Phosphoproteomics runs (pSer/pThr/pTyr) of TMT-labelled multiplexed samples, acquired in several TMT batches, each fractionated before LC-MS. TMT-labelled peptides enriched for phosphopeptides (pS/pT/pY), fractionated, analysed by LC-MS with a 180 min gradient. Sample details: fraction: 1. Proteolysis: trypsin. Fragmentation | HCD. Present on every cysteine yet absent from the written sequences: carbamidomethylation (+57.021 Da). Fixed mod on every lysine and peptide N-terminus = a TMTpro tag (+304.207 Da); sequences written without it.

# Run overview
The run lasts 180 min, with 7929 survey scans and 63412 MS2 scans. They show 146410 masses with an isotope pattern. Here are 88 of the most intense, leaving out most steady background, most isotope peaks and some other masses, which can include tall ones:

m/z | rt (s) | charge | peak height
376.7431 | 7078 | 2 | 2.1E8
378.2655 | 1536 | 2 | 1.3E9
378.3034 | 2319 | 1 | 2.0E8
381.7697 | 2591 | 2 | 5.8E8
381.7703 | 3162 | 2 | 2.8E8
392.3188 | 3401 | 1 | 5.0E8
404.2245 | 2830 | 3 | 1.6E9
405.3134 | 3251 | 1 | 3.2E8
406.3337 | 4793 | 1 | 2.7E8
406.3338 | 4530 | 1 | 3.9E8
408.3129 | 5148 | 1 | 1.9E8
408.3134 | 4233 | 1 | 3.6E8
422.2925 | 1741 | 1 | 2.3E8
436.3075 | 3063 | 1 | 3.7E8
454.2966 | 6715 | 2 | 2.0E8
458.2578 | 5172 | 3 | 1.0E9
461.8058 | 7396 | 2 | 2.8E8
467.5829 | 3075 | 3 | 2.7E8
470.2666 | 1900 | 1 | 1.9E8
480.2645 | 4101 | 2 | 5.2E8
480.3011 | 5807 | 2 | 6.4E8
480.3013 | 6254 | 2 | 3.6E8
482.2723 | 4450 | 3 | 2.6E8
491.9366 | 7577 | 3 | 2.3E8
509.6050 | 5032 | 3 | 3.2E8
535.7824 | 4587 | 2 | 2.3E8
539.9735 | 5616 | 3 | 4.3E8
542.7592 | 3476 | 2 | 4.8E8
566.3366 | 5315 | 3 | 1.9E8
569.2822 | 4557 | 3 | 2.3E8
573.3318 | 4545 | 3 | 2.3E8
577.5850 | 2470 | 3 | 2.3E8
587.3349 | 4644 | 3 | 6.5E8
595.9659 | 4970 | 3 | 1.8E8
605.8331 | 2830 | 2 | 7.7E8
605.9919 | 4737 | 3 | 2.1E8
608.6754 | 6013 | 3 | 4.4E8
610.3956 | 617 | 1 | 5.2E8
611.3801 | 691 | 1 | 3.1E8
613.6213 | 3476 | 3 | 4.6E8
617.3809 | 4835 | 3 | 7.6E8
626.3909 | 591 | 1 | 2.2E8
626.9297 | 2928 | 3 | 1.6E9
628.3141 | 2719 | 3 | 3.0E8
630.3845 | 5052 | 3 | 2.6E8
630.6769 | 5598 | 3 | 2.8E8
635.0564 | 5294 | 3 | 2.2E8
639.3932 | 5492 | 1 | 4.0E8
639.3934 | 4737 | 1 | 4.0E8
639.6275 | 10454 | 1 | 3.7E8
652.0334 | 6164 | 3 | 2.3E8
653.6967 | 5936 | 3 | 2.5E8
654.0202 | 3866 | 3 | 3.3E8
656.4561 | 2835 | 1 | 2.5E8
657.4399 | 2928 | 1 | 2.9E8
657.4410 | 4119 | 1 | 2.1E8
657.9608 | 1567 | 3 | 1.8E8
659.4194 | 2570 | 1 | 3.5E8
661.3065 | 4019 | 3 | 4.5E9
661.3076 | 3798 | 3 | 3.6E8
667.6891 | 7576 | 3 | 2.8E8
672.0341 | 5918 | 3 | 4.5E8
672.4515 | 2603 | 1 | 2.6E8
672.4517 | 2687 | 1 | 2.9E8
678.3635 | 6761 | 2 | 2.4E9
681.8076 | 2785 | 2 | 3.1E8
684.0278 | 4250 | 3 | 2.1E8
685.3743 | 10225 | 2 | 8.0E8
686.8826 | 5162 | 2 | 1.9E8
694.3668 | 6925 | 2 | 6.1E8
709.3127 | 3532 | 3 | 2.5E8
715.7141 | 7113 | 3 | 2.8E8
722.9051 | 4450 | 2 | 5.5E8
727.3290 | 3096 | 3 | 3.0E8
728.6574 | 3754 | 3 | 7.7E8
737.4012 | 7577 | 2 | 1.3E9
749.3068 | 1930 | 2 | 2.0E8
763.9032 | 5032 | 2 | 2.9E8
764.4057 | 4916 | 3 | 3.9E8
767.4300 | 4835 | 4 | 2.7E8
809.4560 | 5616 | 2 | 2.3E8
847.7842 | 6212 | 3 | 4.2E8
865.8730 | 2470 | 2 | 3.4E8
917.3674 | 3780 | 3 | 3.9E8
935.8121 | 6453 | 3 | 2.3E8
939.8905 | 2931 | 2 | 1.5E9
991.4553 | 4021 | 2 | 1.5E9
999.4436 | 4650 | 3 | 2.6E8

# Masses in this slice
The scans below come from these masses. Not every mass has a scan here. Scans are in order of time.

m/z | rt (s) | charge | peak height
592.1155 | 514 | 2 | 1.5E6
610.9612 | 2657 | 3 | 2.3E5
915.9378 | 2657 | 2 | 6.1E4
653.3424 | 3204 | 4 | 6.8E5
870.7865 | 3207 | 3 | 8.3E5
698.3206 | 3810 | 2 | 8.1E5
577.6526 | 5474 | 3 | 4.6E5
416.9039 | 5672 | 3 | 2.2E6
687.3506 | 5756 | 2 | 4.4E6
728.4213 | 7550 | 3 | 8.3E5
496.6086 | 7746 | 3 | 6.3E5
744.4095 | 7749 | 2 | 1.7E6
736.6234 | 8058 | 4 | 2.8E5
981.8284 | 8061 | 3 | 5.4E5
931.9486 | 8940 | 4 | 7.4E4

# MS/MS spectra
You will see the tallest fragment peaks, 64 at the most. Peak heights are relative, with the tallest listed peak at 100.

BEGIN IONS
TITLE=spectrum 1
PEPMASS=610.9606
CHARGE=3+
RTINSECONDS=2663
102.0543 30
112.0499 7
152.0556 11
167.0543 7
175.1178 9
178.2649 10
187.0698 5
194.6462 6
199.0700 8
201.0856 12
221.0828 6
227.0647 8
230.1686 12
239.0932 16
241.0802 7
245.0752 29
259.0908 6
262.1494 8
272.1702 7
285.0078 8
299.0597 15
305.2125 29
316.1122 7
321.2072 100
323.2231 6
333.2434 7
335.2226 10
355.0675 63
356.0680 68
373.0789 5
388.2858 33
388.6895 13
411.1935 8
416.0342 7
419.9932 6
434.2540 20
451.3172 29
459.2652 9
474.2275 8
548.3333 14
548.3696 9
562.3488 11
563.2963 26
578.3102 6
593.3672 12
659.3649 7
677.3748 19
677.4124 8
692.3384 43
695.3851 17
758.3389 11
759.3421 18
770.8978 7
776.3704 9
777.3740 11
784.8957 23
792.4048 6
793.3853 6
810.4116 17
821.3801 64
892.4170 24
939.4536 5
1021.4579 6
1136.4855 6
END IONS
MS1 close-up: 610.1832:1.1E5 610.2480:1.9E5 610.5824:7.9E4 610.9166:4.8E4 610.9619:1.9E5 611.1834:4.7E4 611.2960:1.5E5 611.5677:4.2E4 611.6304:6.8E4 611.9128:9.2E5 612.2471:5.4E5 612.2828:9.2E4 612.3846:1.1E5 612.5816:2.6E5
Fragment assignments: 695.3851 y3 +KED; 810.4116 y4 +D; 939.4536 y5 +E; 434.2540 b1 +E; 563.2963 b2 +E; 692.3384 b3 +E; 821.3801 b4 +E; 892.4170 b5 +A; 1021.4579 b6 +E; 1136.4855 b7 +D; 784.8957 b8 2+ +K; 245.0752 y2-H2O; 677.3748 y3-H2O; 792.4048 y4-H2O; 793.3853 y4-NH3; 316.1122 AED internal; 102.0543 immonium E; 305.2125 whole tag
Ranked matches:
#1 EEEEAEDKED [near certain]

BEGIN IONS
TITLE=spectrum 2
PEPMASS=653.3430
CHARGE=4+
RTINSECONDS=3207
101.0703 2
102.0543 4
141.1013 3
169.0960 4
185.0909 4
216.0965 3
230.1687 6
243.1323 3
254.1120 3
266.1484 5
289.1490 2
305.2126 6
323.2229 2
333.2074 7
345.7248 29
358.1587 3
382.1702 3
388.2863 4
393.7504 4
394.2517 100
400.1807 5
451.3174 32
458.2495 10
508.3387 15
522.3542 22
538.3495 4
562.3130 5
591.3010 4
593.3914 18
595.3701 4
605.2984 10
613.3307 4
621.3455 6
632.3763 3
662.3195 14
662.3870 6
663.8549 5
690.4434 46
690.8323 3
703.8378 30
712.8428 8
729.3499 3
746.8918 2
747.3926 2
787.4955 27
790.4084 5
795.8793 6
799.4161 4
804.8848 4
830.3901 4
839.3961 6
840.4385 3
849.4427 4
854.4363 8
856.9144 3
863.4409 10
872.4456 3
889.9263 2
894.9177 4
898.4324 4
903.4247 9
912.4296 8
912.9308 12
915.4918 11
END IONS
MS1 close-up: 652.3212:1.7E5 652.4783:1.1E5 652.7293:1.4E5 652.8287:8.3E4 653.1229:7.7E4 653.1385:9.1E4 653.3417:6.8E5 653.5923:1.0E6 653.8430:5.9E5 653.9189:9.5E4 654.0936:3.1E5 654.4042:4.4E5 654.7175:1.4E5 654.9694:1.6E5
Fragment assignments: 451.3174 y1 +K; 522.3542 y2 +A; 593.3914 y3 +A; 690.4434 y4 +P; 345.7248 y4 2+; 787.4955 y5 +P; 394.2517 y5 2+; 662.3870 b3 +NSR; 605.2984 b8 2+; 662.3195 b9 2+ +N; 712.8428 b10 2+ +T; 804.8848 b12 2+ +PS; 912.4296 b14 2+ +SQ; 915.4918 b6-H3PO4; 458.2495 b6-H3PO4 2+; 613.3307 b9-H3PO4 2+; 663.8549 b10-H3PO4 2+; 703.8378 b10-H2O 2+; 795.8793 b12-H2O 2+; 799.4161 b13-H3PO4 2+; 839.3961 b13-H2O 2+; 863.4409 b14-H3PO4 2+; 903.4247 b14-H2O 2+; 141.1013 PA-CO internal; 169.0960 PA internal; 185.0909 PS internal; 216.0965 NT internal; 266.1484 PPA internal; 400.1807 NTPS internal; 101.0703 immonium Q; 305.2126 whole tag; 912.9308 b14 2+ isotope
Ranked matches:
#1 NSRPSS[+79.9663]PVNTPSSQPPAAK [likely]
#2 NSRPS[+79.9663]SPVNTPSSQPPAAK [long shot]
The fragments leave the site open.

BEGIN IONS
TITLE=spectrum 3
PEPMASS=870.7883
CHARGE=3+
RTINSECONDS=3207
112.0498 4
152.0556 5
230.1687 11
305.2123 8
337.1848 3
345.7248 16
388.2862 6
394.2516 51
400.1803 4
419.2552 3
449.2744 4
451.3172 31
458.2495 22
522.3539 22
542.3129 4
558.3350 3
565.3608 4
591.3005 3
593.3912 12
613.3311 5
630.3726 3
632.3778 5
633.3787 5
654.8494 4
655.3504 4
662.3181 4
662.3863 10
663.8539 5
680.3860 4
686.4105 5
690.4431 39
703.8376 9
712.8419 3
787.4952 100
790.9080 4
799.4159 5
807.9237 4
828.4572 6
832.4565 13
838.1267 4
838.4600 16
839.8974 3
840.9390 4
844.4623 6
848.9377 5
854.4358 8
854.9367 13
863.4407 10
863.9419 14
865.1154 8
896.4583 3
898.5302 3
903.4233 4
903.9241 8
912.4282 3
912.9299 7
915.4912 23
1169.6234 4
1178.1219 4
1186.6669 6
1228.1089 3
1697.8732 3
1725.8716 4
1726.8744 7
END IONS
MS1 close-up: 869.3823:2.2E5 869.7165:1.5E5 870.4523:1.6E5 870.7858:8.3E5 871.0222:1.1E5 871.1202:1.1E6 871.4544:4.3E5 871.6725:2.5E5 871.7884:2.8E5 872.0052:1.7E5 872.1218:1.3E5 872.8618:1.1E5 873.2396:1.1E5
Fragment assignments: 451.3172 y1 +K; 522.3539 y2 +A; 593.3912 y3 +A; 690.4431 y4 +P; 345.7248 y4 2+; 787.4952 y5 +P; 394.2516 y5 2+; 1186.6669 y9; 419.2552 b1 +N; 662.3863 b3 +SR; 662.3181 b9 2+; 712.8419 b10 2+ +T; 912.4282 b14 2+; 898.5302 y6-NH3; 828.4572 b5-H2O; 915.4912 b6-H3PO4; 458.2495 b6-H3PO4 2+; 613.3311 b9-H3PO4 2+; 663.8539 b10-H3PO4 2+; 703.8376 b10-H2O 2+; 799.4159 b13-H3PO4 2+; 1725.8716 b14-H3PO4; 863.4407 b14-H3PO4 2+; 903.4233 b14-H2O 2+; 838.1267 prec-H3PO4 3+; 865.1154 prec-NH3 3+; 337.1848 PPAA internal; 400.1803 NTPS internal; 305.2123 whole tag; 863.9419 b14-H3PO4 2+ isotope; 903.9241 b14-H2O 2+ isotope; 912.9299 b14 2+ isotope; 1726.8744 b14-H3PO4 isotope
Ranked matches:
#1 NSRPSS[+79.9663]PVNTPSSQPPAAK [likely]
#2 NSRPS[+79.9663]SPVNTPSSQPPAAK [long shot]
The fragments leave the site open.

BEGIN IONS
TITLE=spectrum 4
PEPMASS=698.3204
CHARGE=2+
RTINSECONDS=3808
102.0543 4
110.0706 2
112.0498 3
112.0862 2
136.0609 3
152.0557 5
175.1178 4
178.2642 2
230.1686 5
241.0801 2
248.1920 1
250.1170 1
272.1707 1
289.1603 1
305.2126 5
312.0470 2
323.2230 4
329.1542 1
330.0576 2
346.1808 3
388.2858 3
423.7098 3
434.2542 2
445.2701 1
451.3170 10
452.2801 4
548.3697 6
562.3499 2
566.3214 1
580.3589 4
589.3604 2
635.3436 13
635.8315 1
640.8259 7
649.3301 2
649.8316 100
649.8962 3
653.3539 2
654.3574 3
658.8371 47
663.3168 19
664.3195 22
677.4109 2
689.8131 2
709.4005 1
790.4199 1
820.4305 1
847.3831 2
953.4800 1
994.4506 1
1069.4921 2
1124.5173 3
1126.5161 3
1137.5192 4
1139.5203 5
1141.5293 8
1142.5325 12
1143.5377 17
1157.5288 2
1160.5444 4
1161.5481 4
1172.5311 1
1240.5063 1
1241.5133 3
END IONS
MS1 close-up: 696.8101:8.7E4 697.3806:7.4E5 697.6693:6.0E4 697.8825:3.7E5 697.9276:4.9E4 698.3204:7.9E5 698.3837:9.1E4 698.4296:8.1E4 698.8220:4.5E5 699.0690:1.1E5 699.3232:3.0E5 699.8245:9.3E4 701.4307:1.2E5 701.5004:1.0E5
Fragment assignments: 175.1178 y1 +R; 289.1603 y3 +GG; 346.1808 y4 +G; 663.3168 y7 +PGY; 452.2801 b1 +F; 566.3214 b3 +GG; 329.1542 y4-NH3; 635.3436 b4-H3PO4; 649.3301 prec-H3PO4 2+; 112.0862 immonium R-NH3; 305.2126 whole tag
Ranked matches:
#1 FGGS[+79.9663]PGYGGGR [very likely]

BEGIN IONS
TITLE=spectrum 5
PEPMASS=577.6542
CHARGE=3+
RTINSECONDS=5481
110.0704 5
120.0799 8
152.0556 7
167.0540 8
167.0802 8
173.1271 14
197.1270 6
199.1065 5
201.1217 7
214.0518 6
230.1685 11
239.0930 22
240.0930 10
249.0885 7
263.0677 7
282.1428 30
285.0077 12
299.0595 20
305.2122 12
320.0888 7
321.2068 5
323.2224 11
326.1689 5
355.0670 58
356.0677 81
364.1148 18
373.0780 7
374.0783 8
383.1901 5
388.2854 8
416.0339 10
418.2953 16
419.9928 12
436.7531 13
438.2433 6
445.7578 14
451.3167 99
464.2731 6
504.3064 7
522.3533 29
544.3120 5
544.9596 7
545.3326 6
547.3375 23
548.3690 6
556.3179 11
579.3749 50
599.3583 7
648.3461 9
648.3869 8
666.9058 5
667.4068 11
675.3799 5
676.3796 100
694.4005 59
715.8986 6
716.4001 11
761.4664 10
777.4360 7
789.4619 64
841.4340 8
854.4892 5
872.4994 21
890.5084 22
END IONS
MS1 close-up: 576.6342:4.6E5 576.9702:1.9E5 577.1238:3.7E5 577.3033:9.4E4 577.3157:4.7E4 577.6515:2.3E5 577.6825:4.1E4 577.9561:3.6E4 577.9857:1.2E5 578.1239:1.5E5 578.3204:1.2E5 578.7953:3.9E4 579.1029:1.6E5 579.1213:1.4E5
Fragment assignments: 451.3167 y1 +K; 522.3533 y2 +A; 579.3749 y3 +G; 694.4005 y4 +D; 841.4340 y5 +M[+15.9949]; 418.2953 b1 +L; 547.3375 b2 +E; 676.3796 b3 +E; 789.4619 b4 +I; 890.5084 b5 +T; 777.4360 y5-CH4SO; 872.4994 b5-H2O; 648.3869 a3; 761.4664 a4; 556.3179 prec-CH4SO 3+; 249.0885 TM[+15.9949] internal; 263.0677 M[+15.9949]D internal; 320.0888 M[+15.9949]DG internal; 364.1148 TM[+15.9949]D internal; 305.2122 whole tag
Ranked matches:
#1 LEEITM[+15.9949]DGAK [toss-up]
#2 LEELTM[+15.9949]DGAK [toss-up]
Leucine and isoleucine cannot be told apart here.

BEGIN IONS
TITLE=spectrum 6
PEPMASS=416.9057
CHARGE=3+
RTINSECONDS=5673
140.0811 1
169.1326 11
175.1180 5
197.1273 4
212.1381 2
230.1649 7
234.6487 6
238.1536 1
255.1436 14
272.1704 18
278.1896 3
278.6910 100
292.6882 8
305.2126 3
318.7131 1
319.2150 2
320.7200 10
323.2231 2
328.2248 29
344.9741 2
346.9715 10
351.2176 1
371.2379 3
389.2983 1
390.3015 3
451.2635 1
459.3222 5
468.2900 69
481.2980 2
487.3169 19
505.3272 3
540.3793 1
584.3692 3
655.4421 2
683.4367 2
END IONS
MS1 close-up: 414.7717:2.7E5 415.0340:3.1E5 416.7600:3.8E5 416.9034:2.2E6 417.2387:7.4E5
Fragment assignments: 175.1180 y1 +R; 272.1704 y2 +P; 371.2379 y3 +V; 468.2900 y4 +P; 234.6487 y4 2+; 255.1436 y2-NH3; 451.2635 y4-NH3; 487.3169 b2-H3PO4; 584.3692 b3-H3PO4; 683.4367 b4-H3PO4; 390.3015 a1; 169.1326 PV-CO internal; 197.1273 PV internal; 305.2126 whole tag
Ranked matches:
#1 LS[+79.9663]PVPVPR [near certain]

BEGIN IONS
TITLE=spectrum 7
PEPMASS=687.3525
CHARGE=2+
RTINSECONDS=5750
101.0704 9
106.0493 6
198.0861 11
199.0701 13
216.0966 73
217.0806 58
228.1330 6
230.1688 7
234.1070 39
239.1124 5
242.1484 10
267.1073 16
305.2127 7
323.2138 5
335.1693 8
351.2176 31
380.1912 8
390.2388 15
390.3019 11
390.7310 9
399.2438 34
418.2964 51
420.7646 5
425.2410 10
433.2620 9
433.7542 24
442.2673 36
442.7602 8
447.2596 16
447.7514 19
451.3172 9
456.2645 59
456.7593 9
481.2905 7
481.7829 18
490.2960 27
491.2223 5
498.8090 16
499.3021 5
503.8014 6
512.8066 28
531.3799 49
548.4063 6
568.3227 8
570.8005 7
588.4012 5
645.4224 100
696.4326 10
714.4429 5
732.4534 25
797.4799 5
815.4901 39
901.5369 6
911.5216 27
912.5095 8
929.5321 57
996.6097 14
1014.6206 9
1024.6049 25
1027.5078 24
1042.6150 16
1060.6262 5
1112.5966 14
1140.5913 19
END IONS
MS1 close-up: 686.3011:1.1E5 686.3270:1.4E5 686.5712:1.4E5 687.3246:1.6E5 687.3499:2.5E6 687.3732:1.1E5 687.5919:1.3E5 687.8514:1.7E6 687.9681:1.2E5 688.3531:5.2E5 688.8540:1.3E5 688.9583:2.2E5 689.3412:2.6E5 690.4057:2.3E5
Fragment assignments: 106.0493 y1 +S; 234.1070 y2 +Q; 418.2964 b1 +I; 531.3799 b2 +L; 645.4224 b3 +N; 732.4534 b4 +S; 1027.5078 b6 +T[+79.9663]N; 1140.5913 b7 +I; 216.0966 y2-H2O; 217.0806 y2-NH3; 714.4429 b4-H2O; 815.4901 b5-H3PO4; 929.5321 b6-H3PO4; 1042.6150 b7-H3PO4; 390.3019 a1; 1112.5966 a7; 228.1330 LN internal; 242.1484 IQ internal; 101.0704 immonium Q; 305.2127 whole tag
Ranked matches:
#1 ILNST[+79.9663]NIQS [near certain]

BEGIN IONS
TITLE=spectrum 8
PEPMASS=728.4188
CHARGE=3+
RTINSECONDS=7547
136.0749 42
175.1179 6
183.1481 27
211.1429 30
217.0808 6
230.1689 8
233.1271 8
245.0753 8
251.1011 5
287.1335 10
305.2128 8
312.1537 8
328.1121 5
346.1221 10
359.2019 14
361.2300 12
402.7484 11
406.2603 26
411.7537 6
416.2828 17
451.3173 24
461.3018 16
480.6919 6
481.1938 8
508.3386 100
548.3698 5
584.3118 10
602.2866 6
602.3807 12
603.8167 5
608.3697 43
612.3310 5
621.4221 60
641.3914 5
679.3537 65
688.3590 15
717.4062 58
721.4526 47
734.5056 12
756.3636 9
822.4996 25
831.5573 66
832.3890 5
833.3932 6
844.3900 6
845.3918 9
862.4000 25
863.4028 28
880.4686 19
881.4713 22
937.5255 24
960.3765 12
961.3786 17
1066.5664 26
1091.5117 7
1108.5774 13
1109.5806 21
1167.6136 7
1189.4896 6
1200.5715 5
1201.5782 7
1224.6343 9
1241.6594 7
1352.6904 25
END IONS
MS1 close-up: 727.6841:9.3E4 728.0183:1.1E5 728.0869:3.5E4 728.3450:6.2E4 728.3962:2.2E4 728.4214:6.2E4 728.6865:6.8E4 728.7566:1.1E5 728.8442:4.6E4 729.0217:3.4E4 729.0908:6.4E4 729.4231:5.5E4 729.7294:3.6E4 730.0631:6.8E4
Fragment assignments: 451.3173 y1 +K; 508.3386 y2 +G; 621.4221 y3 +I; 734.5056 y4 +L; 831.5573 y5 +P; 416.2828 y5 2+; 461.3018 b2 +GV; 608.3697 b3 +F; 721.4526 b4 +I; 822.4996 b5 +T; 937.5255 b6 +N[+0.9840]; 1066.5664 b7 +E; 1167.6136 b8 +T; 1224.6343 b9 +G; 1352.6904 b10 +Q; 183.1481 PL-CO internal; 211.1429 PL internal; 217.0808 TN[+0.9840] internal; 245.0753 N[+0.9840]E internal; 287.1335 TGQ internal; 328.1121 TN[+0.9840]E-H2O internal; 346.1221 TN[+0.9840]E internal; 305.2128 whole tag
Ranked matches:
#1 GVFITN[+0.9840]ETGQPLIGK [near certain]

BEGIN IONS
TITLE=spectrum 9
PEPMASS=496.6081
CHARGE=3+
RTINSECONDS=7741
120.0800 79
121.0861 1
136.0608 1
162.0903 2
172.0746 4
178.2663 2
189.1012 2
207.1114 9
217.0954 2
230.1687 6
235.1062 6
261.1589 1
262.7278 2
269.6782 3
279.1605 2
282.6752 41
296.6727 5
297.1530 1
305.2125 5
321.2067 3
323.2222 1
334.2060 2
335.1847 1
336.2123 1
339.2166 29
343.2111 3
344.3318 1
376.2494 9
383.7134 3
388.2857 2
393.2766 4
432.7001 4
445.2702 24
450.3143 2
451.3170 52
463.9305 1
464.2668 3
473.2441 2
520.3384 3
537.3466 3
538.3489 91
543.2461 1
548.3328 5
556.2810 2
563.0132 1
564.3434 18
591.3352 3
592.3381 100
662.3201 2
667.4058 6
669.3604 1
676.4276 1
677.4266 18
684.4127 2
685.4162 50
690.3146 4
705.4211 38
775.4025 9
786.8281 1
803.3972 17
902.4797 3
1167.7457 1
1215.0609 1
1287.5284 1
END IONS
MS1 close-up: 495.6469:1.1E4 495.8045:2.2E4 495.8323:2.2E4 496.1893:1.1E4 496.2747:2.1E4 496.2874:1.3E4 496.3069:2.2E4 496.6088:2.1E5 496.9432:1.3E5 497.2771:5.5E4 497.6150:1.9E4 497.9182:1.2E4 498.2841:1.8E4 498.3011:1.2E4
Fragment assignments: 451.3170 y1 +K; 538.3489 y2 +S; 269.6782 y2 2+; 685.4162 y3 +F; 343.2111 y3 2+; 376.2494 b1 +A; 543.2461 b2 +S[+79.9663]; 690.3146 b3 +F; 803.3972 b4 +I; 520.3384 y2-H2O; 667.4058 y3-H2O; 334.2060 y3-H2O 2+; 445.2702 b2-H3PO4; 592.3381 b3-H3PO4; 705.4211 b4-H3PO4; 662.3201 a3; 775.4025 a4; 207.1114 FS-CO internal; 217.0954 FS-H2O internal; 235.1062 FS internal; 261.1589 FI internal; 120.0800 immonium F; 305.2125 whole tag
Ranked matches:
#1 AS[+79.9663]FIFSK [near certain]

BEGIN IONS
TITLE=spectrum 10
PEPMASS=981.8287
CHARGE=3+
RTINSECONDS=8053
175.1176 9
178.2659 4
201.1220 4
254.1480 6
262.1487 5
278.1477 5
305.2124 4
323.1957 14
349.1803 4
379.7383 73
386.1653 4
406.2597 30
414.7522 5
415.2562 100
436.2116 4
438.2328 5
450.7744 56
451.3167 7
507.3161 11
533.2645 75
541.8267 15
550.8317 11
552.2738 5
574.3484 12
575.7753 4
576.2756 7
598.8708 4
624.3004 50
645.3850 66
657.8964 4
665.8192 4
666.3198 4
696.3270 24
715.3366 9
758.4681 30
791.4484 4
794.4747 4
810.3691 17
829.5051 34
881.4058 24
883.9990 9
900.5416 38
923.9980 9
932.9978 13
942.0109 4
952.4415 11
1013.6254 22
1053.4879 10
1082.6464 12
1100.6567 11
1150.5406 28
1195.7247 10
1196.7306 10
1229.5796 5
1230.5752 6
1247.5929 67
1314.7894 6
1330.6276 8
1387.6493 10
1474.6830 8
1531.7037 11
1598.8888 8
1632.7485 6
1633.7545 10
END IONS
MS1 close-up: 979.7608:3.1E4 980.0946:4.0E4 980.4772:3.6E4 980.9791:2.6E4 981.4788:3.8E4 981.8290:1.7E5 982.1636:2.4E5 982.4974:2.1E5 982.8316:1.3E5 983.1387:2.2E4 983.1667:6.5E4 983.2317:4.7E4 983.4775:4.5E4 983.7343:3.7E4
Fragment assignments: 175.1176 y1 +R; 262.1487 y2 +S; 349.1803 y3 +S; 436.2116 y4 +S; 533.2645 y5 +P; 696.3270 y6 +Y; 810.3691 y7 +N; 881.4058 y8 +A; 952.4415 y9 +A; 1053.4879 y10 +T; 1150.5406 y11 +P; 575.7753 y11 2+; 1247.5929 y12 +P; 624.3004 y12 2+; 406.2597 b1 +T; 574.3484 b3 +PA; 645.3850 b4 +A; 758.4681 b5 +L; 829.5051 b6 +A; 900.5416 b7 +A; 1013.6254 b8 +L; 1100.6567 b9 +S; 1314.7894 b11 +LT; 1229.5796 y12-H2O; 1230.5752 y12-NH3; 1330.6276 y13-H3PO4; 665.8192 y13-H3PO4 2+; 1387.6493 y14-H3PO4; 1474.6830 y15-H3PO4; 1531.7037 y16-H3PO4; 1632.7485 y17-H3PO4; 1082.6464 b9-H2O; 1195.7247 b10-H2O; 1598.8888 b15-H3PO4; 201.1220 LS internal; 438.2328 PPTAA internal; 552.2738 PPTAAN internal; 305.2124 whole tag; 666.3198 y13-H3PO4 2+ isotope; 1196.7306 b10-H2O isotope; 1633.7545 y17-H3PO4 isotope
Ranked matches:
#1 TPAALAALSLTGSGT[+79.9663]PPTAANYPSSSR [near certain]

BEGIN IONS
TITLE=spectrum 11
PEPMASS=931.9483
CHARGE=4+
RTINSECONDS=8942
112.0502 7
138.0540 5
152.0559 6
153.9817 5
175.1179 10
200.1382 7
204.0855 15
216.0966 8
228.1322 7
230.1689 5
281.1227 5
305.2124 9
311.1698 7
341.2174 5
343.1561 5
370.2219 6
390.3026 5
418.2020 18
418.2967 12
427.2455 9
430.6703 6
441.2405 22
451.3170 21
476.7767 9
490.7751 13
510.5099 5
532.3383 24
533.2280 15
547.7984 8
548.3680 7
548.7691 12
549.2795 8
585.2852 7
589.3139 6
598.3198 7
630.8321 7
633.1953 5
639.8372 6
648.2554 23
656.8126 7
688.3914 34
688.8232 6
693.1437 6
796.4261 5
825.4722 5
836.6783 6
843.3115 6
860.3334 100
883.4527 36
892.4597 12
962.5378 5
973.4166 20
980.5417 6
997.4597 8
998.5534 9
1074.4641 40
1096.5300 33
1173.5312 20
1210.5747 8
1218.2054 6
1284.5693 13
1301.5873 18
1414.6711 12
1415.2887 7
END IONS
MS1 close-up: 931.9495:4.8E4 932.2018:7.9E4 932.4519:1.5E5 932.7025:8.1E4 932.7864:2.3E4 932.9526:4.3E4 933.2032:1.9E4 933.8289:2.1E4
Fragment assignments: 175.1179 y1 +R; 418.2020 y3 +NE; 533.2280 y4 +D; 648.2554 y5 +D; 860.3334 y7 +PD; 430.6703 y7 2+; 973.4166 y8 +I; 1074.4641 y9 +T; 1173.5312 y10 +V; 1301.5873 y11 +Q; 1414.6711 y12 +I; 418.2967 b1 +I; 532.3383 b2 +N; 997.4597 b6; 1096.5300 b7 +V; 1210.5747 b8 +N; 843.3115 y7-NH3; 1284.5693 y11-NH3; 688.3914 b4-H3PO4; 998.5534 b7-H3PO4; 390.3026 a1; 200.1382 LN-CO internal; 216.0966 NT internal; 228.1322 LN internal; 311.1698 PNV internal; 341.2174 LNI internal; 305.2124 whole tag
Ranked matches:
#1 INSS[+79.9663]PNVNTTASGVEDLNIIQVTIPDDDNER [likely]
#2 INS[+79.9663]SPNVNTTASGVEDLNIIQVTIPDDDNER [long shot]
The fragments leave the site open.

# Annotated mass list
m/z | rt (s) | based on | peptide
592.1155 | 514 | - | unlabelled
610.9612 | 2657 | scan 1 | EEEEAEDKED
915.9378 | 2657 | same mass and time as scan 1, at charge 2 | EEEEAEDKED
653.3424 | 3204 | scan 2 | NSRPSS[+79.9663]PVNTPSSQPPAAK (site uncertain)
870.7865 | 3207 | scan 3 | NSRPSS[+79.9663]PVNTPSSQPPAAK (site uncertain)
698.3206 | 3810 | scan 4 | FGGS[+79.9663]PGYGGGR
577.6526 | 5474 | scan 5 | LEEITM[+15.9949]DGAK (I or L uncertain)
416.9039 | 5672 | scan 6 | LS[+79.9663]PVPVPR
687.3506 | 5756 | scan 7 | ILNST[+79.9663]NIQS
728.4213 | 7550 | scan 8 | GVFITN[+0.9840]ETGQPLIGK
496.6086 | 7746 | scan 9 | AS[+79.9663]FIFSK
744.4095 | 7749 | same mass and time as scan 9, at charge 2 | AS[+79.9663]FIFSK
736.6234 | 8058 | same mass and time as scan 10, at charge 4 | TPAALAALSLTGSGT[+79.9663]PPTAANYPSSSR
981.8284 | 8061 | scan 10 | TPAALAALSLTGSGT[+79.9663]PPTAANYPSSSR
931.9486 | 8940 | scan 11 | INSS[+79.9663]PNVNTTASGVEDLNIIQVTIPDDDNER (site uncertain)